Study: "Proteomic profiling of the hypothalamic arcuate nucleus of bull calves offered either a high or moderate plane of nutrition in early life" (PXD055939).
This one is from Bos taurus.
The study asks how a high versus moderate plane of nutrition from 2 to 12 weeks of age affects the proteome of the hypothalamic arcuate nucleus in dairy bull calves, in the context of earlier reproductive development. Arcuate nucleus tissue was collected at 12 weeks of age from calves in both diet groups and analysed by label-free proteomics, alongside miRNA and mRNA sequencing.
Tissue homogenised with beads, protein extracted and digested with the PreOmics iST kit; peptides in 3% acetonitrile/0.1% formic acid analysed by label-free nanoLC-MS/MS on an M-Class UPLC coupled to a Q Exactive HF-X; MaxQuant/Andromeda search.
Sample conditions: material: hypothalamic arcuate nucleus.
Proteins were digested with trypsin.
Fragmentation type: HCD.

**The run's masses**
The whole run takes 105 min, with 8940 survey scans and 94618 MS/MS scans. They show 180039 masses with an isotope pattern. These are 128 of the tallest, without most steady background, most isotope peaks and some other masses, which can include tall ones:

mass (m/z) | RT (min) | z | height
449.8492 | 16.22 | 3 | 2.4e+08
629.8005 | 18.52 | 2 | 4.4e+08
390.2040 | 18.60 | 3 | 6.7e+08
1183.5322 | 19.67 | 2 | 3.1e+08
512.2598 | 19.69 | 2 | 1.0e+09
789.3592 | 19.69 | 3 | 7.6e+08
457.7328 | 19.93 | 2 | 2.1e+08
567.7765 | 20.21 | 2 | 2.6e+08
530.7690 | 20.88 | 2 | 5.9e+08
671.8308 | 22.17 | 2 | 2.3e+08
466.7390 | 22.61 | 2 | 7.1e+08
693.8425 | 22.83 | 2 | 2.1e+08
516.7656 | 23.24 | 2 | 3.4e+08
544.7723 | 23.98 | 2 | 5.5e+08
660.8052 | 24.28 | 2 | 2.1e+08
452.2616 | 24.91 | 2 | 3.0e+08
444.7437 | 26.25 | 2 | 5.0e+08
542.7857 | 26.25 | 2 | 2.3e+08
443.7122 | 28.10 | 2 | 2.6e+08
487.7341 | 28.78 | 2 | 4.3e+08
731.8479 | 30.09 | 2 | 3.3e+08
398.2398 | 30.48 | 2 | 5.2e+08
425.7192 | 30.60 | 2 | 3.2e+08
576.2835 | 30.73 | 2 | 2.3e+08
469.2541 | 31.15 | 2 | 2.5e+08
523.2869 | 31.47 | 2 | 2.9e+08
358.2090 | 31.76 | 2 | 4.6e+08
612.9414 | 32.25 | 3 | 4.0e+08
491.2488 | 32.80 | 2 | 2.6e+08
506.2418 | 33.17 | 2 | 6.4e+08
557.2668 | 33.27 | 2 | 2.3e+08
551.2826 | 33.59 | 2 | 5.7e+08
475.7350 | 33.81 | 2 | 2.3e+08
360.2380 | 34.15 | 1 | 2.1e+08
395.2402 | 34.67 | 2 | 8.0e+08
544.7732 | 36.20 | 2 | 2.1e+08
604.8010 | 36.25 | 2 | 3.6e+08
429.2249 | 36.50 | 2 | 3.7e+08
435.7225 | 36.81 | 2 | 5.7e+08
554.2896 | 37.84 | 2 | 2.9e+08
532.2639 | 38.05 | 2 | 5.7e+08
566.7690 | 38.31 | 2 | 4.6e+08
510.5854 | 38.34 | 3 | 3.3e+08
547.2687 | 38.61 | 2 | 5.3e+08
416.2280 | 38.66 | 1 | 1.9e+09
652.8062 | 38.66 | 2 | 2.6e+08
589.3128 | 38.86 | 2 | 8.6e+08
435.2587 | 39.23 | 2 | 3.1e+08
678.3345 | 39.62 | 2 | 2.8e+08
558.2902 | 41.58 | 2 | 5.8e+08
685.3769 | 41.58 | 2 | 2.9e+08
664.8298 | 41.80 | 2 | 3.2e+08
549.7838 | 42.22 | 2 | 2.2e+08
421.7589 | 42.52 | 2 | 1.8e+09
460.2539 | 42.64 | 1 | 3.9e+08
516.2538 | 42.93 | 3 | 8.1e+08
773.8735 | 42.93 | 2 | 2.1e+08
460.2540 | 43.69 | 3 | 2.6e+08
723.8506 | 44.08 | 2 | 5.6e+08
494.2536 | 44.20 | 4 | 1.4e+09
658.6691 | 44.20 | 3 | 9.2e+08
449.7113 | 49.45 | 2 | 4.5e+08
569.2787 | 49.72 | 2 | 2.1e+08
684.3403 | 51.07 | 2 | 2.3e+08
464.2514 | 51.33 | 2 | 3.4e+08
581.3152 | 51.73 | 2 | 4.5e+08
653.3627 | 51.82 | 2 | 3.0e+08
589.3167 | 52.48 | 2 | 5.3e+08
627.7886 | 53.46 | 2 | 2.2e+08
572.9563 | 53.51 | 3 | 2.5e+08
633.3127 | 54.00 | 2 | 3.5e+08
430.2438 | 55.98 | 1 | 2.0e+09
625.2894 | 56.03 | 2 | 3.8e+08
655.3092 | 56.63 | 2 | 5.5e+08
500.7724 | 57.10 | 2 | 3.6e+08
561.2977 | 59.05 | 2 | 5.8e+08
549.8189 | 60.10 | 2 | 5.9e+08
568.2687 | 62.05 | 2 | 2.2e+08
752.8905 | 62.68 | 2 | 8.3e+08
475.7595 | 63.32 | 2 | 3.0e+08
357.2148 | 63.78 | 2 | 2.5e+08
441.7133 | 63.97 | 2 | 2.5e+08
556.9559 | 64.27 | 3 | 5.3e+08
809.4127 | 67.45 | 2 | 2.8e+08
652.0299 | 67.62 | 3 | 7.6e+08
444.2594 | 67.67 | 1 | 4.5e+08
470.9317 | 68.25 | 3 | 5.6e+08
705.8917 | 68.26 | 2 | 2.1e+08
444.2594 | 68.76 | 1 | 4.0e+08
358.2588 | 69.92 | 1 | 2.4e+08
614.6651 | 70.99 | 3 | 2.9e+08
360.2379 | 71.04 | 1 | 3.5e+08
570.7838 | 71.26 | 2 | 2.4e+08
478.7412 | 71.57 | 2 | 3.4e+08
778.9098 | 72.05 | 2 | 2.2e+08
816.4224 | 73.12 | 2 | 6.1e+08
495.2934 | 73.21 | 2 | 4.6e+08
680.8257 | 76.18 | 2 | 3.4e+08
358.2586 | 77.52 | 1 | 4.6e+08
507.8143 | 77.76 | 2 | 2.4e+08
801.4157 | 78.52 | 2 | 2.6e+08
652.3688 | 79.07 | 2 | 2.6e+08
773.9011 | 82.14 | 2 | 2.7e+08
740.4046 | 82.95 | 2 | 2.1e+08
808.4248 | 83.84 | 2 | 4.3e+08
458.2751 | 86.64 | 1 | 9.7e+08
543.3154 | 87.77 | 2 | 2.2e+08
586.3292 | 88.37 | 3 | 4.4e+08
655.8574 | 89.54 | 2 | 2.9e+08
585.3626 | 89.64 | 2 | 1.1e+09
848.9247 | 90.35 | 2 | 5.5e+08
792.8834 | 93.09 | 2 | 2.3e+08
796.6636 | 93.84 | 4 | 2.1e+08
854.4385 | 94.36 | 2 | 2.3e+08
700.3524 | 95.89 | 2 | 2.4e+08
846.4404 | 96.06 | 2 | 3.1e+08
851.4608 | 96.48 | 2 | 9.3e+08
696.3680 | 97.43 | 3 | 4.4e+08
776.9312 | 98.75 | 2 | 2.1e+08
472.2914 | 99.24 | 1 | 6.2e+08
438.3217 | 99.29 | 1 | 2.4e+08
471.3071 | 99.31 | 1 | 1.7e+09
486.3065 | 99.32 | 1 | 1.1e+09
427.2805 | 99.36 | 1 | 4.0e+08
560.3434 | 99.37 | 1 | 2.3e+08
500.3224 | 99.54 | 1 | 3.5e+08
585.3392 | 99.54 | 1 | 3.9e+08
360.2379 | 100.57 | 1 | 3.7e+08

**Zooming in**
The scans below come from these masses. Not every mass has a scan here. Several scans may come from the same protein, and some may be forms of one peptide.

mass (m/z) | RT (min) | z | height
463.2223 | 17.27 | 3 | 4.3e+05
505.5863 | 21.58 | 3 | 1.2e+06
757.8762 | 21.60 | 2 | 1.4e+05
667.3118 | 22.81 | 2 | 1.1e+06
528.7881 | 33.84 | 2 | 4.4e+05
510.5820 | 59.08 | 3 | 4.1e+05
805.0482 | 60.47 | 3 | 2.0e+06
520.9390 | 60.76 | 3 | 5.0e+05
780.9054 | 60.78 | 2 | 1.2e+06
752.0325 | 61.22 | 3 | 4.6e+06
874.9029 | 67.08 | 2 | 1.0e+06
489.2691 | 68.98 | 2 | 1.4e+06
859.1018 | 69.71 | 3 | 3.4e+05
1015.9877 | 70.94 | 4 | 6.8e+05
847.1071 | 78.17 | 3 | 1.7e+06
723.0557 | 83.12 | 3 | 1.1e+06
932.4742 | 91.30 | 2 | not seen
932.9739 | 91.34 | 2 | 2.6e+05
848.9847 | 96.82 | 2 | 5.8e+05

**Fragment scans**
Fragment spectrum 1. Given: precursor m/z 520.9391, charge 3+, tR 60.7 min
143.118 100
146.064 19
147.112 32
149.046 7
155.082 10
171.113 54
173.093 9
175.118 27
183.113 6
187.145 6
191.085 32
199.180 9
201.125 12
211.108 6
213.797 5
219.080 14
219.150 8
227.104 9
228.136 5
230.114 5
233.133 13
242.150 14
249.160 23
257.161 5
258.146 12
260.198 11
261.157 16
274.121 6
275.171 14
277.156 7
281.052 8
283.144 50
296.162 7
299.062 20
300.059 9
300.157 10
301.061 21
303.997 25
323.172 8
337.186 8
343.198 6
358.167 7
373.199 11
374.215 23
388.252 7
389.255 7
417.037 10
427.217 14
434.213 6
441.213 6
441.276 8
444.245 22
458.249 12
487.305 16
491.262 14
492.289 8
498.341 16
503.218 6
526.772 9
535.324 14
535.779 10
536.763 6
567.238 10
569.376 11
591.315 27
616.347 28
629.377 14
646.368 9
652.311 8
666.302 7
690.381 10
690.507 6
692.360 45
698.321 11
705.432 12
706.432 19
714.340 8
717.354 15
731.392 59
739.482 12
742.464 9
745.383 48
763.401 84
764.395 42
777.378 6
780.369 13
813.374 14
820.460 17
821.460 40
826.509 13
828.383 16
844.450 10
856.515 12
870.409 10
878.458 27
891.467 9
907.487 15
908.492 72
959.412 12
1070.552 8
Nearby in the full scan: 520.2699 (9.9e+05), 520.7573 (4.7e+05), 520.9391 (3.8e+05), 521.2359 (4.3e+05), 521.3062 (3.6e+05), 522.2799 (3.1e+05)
First choice: GPPAPAPEVEELAQR, highly likely, 90%
Peak annotations:
155.082 → b2+
175.118 → y1+
300.157 → y5-NH3++
323.172 → b4+
373.199 → y6++
374.215 → y3+
487.305 → y4+
491.262 → b6+
526.772 → y9-H2O++
535.779 → y9++
616.347 → y5+
717.354 → b8+
745.383 → y6+
844.450 → y7+
1070.552 → y9+
Further peaks fit a co-eluting peptide: MSDGLFLQK/2 at m/z 519.77, with y1+ 147.112, b2+ 219.080, y2+ 275.171, y4+ 535.324, y6+ 705.432, y7+ 820.460, y8+ 907.487

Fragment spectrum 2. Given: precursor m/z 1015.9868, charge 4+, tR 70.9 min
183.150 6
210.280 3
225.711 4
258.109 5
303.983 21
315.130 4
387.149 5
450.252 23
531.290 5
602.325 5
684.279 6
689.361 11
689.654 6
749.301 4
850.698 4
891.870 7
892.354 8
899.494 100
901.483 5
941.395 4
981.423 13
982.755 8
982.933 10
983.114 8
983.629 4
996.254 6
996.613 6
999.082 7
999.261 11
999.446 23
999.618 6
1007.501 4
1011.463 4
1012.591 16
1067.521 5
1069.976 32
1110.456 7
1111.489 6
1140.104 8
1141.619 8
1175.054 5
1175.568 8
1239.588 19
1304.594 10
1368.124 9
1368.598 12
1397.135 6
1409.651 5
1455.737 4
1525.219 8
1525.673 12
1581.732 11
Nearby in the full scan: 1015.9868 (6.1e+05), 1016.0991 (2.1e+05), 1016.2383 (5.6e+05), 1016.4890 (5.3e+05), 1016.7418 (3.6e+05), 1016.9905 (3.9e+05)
First choice: HLEEEEDVEQEESQASLRPLEEQGQELPLSAQQQK, highly likely, 90%
Peak annotations:
258.109 → internal-EQ
315.130 → internal-EQG
387.149 → internal-EQE
450.252 → y8++
531.290 → y4+
602.325 → y5+
684.279 → b11++
689.361 → y6+
749.301 → b6-H2O+
891.870 → b15++
899.494 → y8+
981.423 → b8+
982.933 → b17-H2O++
1011.463 → precursor-H2O++++
1012.591 → y9+
1069.976 → b18++
1110.456 → b9+
1140.104 → y20++
1141.619 → y10+
1175.054 → b20++
1239.588 → b21++
1368.124 → b23++
1581.732 → b27++

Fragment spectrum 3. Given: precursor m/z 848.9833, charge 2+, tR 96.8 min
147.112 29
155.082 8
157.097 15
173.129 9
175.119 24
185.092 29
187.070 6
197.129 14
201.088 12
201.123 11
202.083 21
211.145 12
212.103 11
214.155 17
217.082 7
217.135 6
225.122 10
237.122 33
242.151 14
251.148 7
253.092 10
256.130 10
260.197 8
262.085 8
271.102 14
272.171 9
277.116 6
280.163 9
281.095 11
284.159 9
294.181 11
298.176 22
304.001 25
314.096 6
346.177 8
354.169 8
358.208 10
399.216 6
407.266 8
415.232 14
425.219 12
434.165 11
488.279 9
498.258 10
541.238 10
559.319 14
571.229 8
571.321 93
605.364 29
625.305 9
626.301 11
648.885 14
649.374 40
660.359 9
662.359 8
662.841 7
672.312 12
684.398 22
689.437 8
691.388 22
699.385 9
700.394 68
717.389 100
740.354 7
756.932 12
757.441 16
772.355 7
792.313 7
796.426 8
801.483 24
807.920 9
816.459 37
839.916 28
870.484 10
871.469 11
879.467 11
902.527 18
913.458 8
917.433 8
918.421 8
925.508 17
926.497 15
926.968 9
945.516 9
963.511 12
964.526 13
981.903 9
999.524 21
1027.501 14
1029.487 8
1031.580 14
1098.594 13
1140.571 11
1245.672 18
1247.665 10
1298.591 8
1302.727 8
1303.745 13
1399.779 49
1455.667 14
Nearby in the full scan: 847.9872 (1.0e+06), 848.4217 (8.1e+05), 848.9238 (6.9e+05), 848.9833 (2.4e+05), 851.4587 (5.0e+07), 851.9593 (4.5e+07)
First choice: SPLPGTLETPVPTFLK, almost certain, 99%
Peak annotations:
147.112 → y1+
157.097 → a2+
185.092 → b2+
256.130 → internal-PGT
260.197 → y2+
280.163 → b3-H2O+
294.181 → internal-PVP
298.176 → b3+
346.177 → internal-PTF
407.266 → y3+
498.258 → internal-PGTLE
605.364 → y5+
691.388 → y13-H2O++
700.394 → y13++
756.932 → y14++
801.483 → y7+
902.527 → y8+
1031.580 → y9+
1302.727 → y12+
1399.779 → y13+

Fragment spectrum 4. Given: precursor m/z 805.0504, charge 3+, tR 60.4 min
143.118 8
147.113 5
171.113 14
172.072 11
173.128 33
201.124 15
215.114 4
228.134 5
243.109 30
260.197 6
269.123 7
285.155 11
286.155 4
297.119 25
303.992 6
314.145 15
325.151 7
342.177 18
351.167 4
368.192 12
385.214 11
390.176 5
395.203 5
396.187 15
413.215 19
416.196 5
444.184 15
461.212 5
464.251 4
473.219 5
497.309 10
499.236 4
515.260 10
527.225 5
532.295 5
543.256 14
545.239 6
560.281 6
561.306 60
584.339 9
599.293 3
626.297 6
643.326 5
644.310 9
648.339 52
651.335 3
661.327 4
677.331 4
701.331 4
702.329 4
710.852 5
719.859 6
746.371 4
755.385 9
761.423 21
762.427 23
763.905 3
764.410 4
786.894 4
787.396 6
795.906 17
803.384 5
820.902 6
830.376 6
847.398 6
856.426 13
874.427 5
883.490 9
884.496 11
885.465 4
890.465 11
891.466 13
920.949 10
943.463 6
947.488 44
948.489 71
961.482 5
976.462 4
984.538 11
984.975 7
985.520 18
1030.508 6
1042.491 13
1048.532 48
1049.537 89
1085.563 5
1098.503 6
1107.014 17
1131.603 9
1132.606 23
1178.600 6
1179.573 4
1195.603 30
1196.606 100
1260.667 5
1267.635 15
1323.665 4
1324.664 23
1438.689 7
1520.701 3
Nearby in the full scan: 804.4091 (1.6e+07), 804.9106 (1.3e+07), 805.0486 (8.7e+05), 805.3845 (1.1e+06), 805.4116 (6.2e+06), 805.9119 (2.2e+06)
First choice: SLEDQEAMRPLEEENQEPLR, highly likely, 90%
Peak annotations:
173.128 → a2+
201.124 → b2+
499.236 → y8-NH3++
677.331 → y11++
755.385 → y12++
820.902 → y13++
856.426 → y14++
920.949 → y15++
976.462 → y16-NH3++
984.975 → y16++
1042.491 → y17++
1098.503 → y18-NH3++
1107.014 → y18++
Further peaks fit a co-eluting peptide: VANGAFTGEISPGM[Oxidation]IK/2 at m/z 804.41, with y1+ 147.113, b2+ 171.113, y2+ 260.197, b3+ 285.155, b4+ 342.177, b5+ 413.215, y4+ 464.251, b6+ 560.281, y5+ 561.306, y6+ 648.339, b7+ 661.327, y7+ 761.423, b9+ 847.398, y8+ 890.465, y9+ 947.488, y10+ 1048.532, y11+ 1195.603, y13+ 1323.665

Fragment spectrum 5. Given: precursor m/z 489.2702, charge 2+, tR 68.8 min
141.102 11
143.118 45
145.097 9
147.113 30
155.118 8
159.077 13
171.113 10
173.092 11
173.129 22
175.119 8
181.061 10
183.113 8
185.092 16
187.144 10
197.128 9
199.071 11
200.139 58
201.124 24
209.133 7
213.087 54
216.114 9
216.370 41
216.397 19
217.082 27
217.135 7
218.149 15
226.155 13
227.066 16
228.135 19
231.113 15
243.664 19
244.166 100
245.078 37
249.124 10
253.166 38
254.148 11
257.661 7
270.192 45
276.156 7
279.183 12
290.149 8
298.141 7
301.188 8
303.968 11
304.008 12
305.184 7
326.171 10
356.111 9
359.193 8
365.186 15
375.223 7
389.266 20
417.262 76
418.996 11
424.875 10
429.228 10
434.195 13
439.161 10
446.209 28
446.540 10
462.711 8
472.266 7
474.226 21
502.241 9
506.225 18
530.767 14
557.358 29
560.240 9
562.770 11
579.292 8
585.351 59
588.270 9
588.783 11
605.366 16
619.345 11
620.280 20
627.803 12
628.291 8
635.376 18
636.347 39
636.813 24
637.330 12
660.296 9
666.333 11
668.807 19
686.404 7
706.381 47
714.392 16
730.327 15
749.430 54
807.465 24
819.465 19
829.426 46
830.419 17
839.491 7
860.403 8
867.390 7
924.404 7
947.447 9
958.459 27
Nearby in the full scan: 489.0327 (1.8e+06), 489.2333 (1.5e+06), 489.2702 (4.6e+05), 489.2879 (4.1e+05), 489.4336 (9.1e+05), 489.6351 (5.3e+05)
First choice: ASLSFLDPK, highly likely, 90%
Peak annotations:
147.113 → y1+
159.077 → b2+
226.155 → y2-H2O+
244.166 → y2+
254.148 → b3-H2O+
359.193 → b4+
619.345 → b6+
706.381 → y6+
819.465 → y7+

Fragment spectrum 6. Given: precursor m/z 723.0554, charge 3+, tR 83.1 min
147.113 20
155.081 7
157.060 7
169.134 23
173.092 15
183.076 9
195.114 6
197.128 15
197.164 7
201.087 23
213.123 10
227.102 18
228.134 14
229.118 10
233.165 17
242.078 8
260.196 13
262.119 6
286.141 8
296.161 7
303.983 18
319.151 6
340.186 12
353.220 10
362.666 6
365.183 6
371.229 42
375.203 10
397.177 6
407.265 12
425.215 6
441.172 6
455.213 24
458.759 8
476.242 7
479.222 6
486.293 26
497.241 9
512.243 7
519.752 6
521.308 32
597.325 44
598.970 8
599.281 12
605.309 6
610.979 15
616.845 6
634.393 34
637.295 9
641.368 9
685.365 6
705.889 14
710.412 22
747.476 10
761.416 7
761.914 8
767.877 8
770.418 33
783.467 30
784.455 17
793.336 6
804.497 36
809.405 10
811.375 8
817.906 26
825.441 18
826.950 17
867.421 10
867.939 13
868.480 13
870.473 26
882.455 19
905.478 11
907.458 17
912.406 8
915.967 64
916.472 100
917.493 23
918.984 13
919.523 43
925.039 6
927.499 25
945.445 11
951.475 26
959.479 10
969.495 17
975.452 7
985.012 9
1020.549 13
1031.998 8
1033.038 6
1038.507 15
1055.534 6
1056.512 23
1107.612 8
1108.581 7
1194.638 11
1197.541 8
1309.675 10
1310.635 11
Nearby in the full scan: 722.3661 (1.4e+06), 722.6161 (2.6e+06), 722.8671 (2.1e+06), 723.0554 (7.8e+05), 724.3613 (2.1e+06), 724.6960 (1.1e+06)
First choice: EALNSLEEEIQKPSIPLEK, almost certain, 98%
Peak annotations:
147.113 → y1+
173.092 → a2+
183.076 → b2-H2O+
201.087 → b2+
296.161 → b3-H2O+
340.186 → internal-PLE
371.229 → y3-H2O+
486.293 → y4+
497.241 → b5-H2O+
641.368 → y11++
705.889 → y12++
761.416 → y13-H2O++
761.914 → y13-NH3++
770.418 → y13++
783.467 → y7+
826.950 → y14++
870.473 → y15++
918.984 → y16-NH3++
927.499 → y16++

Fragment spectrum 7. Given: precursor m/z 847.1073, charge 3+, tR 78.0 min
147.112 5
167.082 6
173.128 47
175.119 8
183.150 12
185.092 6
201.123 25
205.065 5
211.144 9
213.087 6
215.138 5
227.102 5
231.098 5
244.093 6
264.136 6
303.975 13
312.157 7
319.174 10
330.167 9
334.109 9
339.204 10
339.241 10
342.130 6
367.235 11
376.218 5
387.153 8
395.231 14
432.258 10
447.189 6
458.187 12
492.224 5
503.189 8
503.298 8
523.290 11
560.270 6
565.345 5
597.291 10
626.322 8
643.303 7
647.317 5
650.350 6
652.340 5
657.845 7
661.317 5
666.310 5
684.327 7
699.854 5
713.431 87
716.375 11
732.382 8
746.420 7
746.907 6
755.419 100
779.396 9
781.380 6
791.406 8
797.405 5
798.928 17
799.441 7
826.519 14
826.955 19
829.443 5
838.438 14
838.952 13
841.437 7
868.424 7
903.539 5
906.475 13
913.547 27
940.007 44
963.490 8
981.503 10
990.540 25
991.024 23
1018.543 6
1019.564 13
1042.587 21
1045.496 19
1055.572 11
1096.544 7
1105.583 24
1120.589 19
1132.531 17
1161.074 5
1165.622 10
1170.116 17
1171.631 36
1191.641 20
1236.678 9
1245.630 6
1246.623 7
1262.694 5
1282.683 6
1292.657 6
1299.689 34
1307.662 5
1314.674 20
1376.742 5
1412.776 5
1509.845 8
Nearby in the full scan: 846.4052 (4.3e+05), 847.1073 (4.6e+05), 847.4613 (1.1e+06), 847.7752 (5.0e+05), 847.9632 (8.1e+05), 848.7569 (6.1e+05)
First choice: SLETETPEPLKPTEEENLEILK, more likely than not, 80%
Peak annotations:
147.112 → y1+
173.128 → a2+
201.123 → b2+
312.157 → b3-H2O+
330.167 → b3+
339.241 → internal-PLK
643.303 → b6-H2O+
657.845 → y11++
661.317 → b6+
826.955 → y14++
841.437 → precursor-NH3+++
940.007 → y16++
990.540 → y17++
1105.583 → y19++
1161.074 → y20-H2O++
1170.116 → y20++
1314.674 → y11+

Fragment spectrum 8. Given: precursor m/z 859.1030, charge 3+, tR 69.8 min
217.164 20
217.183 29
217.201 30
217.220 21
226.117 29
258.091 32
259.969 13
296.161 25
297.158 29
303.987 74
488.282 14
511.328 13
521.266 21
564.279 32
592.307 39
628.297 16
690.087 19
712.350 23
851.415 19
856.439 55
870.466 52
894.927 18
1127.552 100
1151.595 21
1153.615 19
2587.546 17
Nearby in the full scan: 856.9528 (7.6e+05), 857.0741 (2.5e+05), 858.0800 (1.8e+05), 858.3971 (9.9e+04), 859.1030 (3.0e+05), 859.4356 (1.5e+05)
First choice: TPTSASTPIPPTPQAPC[Carbamidomethyl]PAVDAEIR isolated at M+1, about even, 60%
Peak annotations:
226.117 → internal-PQ
258.091 → internal-PC[Carbamidomethyl]
296.161 → internal-PPT
297.158 → internal-PQA
488.282 → y4+
564.279 → y10++
592.307 → internal-PPTPQA
628.297 → b7-H2O+
712.350 → y13++
851.415 → y16-NH3++
856.439 → b9+
870.466 → y8+
1127.552 → y10+
1151.595 → b12+

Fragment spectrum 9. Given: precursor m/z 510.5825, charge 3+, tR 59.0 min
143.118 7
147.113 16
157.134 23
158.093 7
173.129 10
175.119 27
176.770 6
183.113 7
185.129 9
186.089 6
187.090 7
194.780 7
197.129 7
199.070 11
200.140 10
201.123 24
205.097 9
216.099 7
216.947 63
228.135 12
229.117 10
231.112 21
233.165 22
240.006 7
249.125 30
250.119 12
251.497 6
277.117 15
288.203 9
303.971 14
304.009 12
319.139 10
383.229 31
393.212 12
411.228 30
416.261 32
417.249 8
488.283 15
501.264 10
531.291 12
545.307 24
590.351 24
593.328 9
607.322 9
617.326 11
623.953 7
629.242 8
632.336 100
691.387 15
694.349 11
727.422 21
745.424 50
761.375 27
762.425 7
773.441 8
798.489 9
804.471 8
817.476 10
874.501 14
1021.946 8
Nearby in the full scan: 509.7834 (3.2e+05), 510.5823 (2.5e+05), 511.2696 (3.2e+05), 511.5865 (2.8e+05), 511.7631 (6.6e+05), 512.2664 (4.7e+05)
First choice: no peptide assigned

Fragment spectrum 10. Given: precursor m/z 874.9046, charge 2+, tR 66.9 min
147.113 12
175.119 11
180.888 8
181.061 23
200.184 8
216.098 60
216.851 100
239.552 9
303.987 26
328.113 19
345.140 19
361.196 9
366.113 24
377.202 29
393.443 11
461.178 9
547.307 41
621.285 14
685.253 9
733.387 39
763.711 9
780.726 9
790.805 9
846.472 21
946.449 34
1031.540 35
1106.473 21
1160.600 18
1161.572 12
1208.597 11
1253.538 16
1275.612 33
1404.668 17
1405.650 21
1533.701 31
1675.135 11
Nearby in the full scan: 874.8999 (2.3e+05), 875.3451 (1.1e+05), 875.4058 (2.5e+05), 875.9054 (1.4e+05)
First choice: SQEEDEGQLWGLTEK, almost certain, 99%
Peak annotations:
147.113 → y1+
216.098 → b2+
328.113 → b3-NH3+
345.140 → b3+
377.202 → y3+
547.307 → y5+
733.387 → y6+
846.472 → y7+
1031.540 → y9+
1160.600 → y10+
1275.612 → y11+
1404.668 → y12+
1533.701 → y13+

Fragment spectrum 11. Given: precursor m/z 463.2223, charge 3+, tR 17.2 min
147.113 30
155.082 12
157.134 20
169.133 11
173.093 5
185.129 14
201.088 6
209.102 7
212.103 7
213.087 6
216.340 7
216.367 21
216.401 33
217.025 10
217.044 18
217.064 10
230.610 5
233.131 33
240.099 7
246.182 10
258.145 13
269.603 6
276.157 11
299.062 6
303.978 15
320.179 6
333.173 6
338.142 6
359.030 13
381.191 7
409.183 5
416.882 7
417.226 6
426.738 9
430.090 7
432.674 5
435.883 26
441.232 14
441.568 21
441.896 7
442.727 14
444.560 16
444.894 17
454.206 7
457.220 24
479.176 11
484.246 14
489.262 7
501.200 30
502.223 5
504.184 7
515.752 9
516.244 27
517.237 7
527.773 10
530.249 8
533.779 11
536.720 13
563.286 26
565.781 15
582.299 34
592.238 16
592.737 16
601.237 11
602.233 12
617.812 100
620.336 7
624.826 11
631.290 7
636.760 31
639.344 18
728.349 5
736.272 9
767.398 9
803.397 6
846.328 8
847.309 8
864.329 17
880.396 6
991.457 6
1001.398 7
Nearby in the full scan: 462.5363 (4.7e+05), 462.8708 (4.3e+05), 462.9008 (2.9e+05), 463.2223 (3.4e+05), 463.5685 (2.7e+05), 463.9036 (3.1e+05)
First choice: QEVM[Oxidation]RPPEEEK, highly likely, 90%
Peak annotations:
147.113 → y1+
240.099 → b2-H2O+
258.145 → y2-H2O+
276.157 → y2+
442.727 → y7++
457.220 → precursor-H2O+++
484.246 → y8-CH4SO++
516.244 → y8++
533.779 → y9-CH4SO++
565.781 → y9++
631.290 → y5+
728.349 → y6+

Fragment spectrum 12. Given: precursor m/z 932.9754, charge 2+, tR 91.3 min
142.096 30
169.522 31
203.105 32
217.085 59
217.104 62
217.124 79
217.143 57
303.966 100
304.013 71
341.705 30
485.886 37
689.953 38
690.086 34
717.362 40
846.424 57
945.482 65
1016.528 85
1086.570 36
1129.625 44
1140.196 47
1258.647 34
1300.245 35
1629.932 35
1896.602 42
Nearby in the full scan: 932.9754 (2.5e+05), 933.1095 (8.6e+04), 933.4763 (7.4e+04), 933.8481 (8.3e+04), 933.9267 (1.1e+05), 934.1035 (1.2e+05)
First choice: TTEQFQLAVEALEQEK isolated at M+1, highly likely, 90%
Peak annotations:
203.105 → b2+
846.424 → y7+
945.482 → y8+
1016.528 → y9+
1129.625 → y10+

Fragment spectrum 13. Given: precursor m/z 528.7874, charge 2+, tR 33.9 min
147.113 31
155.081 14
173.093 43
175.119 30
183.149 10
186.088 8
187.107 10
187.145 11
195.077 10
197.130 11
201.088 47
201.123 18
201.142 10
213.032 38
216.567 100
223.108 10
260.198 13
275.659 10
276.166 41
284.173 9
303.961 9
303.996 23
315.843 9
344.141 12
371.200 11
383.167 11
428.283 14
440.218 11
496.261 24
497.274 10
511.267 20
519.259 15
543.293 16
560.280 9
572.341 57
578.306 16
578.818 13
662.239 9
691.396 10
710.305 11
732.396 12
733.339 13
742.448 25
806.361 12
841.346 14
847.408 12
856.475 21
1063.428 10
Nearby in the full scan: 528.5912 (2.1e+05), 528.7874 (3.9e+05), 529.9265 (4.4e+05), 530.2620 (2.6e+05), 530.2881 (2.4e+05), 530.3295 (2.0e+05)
First choice: AENGLGSPAIK, almost certain, 99%
Peak annotations:
147.113 → y1+
173.093 → a2+
201.088 → b2+
260.198 → y2+
428.283 → y4+
572.341 → y6+
742.448 → y8+

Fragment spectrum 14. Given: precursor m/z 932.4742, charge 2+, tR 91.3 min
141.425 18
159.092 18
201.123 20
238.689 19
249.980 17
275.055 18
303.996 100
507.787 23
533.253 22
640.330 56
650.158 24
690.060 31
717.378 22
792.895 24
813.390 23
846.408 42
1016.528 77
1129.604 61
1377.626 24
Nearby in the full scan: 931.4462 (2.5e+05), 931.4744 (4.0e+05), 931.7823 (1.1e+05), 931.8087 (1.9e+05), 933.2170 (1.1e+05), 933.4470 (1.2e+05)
First choice: TTEQFQLAVEALEQEK, highly likely, 90%
Peak annotations:
533.253 → y4+
717.378 → y6+
846.408 → y7+
1016.528 → y9+
1129.604 → y10+

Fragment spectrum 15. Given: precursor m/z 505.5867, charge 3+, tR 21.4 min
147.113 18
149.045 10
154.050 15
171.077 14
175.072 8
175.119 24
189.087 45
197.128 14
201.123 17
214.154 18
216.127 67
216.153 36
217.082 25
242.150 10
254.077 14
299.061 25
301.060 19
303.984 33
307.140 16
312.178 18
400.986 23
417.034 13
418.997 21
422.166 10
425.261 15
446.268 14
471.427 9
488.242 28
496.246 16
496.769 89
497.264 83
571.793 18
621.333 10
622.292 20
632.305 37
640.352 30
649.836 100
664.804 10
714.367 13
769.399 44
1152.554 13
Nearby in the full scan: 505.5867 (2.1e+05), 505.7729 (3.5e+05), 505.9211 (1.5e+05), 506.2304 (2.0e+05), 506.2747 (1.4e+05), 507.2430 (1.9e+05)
First choice: SEGVERGPEQEAVK, highly likely, 90%
Peak annotations:
147.113 → y1+
189.087 → a2+
217.082 → b2+
446.268 → y4+
571.793 → y10++
621.333 → y11++
649.836 → y12++
714.367 → y13++

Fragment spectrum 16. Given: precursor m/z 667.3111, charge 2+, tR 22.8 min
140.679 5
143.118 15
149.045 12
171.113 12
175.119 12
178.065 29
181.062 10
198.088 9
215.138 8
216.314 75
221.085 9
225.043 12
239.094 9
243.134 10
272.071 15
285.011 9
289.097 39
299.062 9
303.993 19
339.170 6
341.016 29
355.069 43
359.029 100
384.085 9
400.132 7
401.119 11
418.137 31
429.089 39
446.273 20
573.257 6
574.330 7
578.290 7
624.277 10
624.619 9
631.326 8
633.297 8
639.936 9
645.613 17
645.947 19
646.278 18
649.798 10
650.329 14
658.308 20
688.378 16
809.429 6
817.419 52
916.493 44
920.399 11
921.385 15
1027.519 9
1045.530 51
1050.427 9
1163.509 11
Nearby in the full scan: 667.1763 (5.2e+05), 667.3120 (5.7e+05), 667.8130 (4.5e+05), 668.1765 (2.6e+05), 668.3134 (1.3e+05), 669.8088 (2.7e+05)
First choice: C[Carbamidomethyl]QEVENQGTLR, almost certain, 99%
Peak annotations:
175.119 → y1+
272.071 → b2-NH3+
289.097 → b2+
400.132 → b3-H2O+
401.119 → b3-NH3+
418.137 → b3+
446.273 → y4+
574.330 → y5+
578.290 → y10-H2O++
658.308 → precursor-H2O++
688.378 → y6+
817.419 → y7+
916.493 → y8+
1027.519 → y9-H2O+
1045.530 → y9+

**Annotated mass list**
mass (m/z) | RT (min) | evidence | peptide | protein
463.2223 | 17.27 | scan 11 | QEVM[Oxidation]RPPEEEK | NES
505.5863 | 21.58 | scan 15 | SEGVERGPEQEAVK | NES
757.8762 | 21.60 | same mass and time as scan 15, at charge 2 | SEGVERGPEQEAVK | NES
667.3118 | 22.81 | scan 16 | C[Carbamidomethyl]QEVENQGTLR | NES
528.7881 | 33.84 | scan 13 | AENGLGSPAIK | MDGA2
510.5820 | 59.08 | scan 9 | unknown | -
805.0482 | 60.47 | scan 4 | SLEDQEAMRPLEEENQEPLR | NES
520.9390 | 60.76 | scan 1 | GPPAPAPEVEELAQR | NES
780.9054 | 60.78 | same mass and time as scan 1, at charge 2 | GPPAPAPEVEELAQR | NES
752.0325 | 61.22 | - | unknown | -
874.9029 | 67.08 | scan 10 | SQEEDEGQLWGLTEK | NES
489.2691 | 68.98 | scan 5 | ASLSFLDPK | NES
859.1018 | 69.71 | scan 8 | TPTSASTPIPPTPQAPC[Carbamidomethyl]PAVDAEIR isolated at M+1 (uncertain) | NES, if the peptide is right
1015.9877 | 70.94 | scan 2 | HLEEEEDVEQEESQASLRPLEEQGQELPLSAQQQK | NES
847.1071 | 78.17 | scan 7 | SLETETPEPLKPTEEENLEILK (uncertain) | NES, if the peptide is right
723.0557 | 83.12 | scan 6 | EALNSLEEEIQKPSIPLEK | NES
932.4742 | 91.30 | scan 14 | TTEQFQLAVEALEQEK | NES
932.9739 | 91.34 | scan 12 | TTEQFQLAVEALEQEK isolated at M+1 | NES
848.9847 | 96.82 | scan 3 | SPLPGTLETPVPTFLK | NES

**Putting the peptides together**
- Scans 1, 2, 3, 4, 5, 6, 10, 11, 12, 14, 15 and 16: 11 peptides of Nestin (NES, A0AAA9SDR8). These scans cover residues 167-181, 256-271, 322-330, 358-373, 493-507, 545-563, 691-701, 821-840, 929-939, 1084-1118 and 1264-1277 of its 1787 residues. Scans 7 and 8 may belong here too.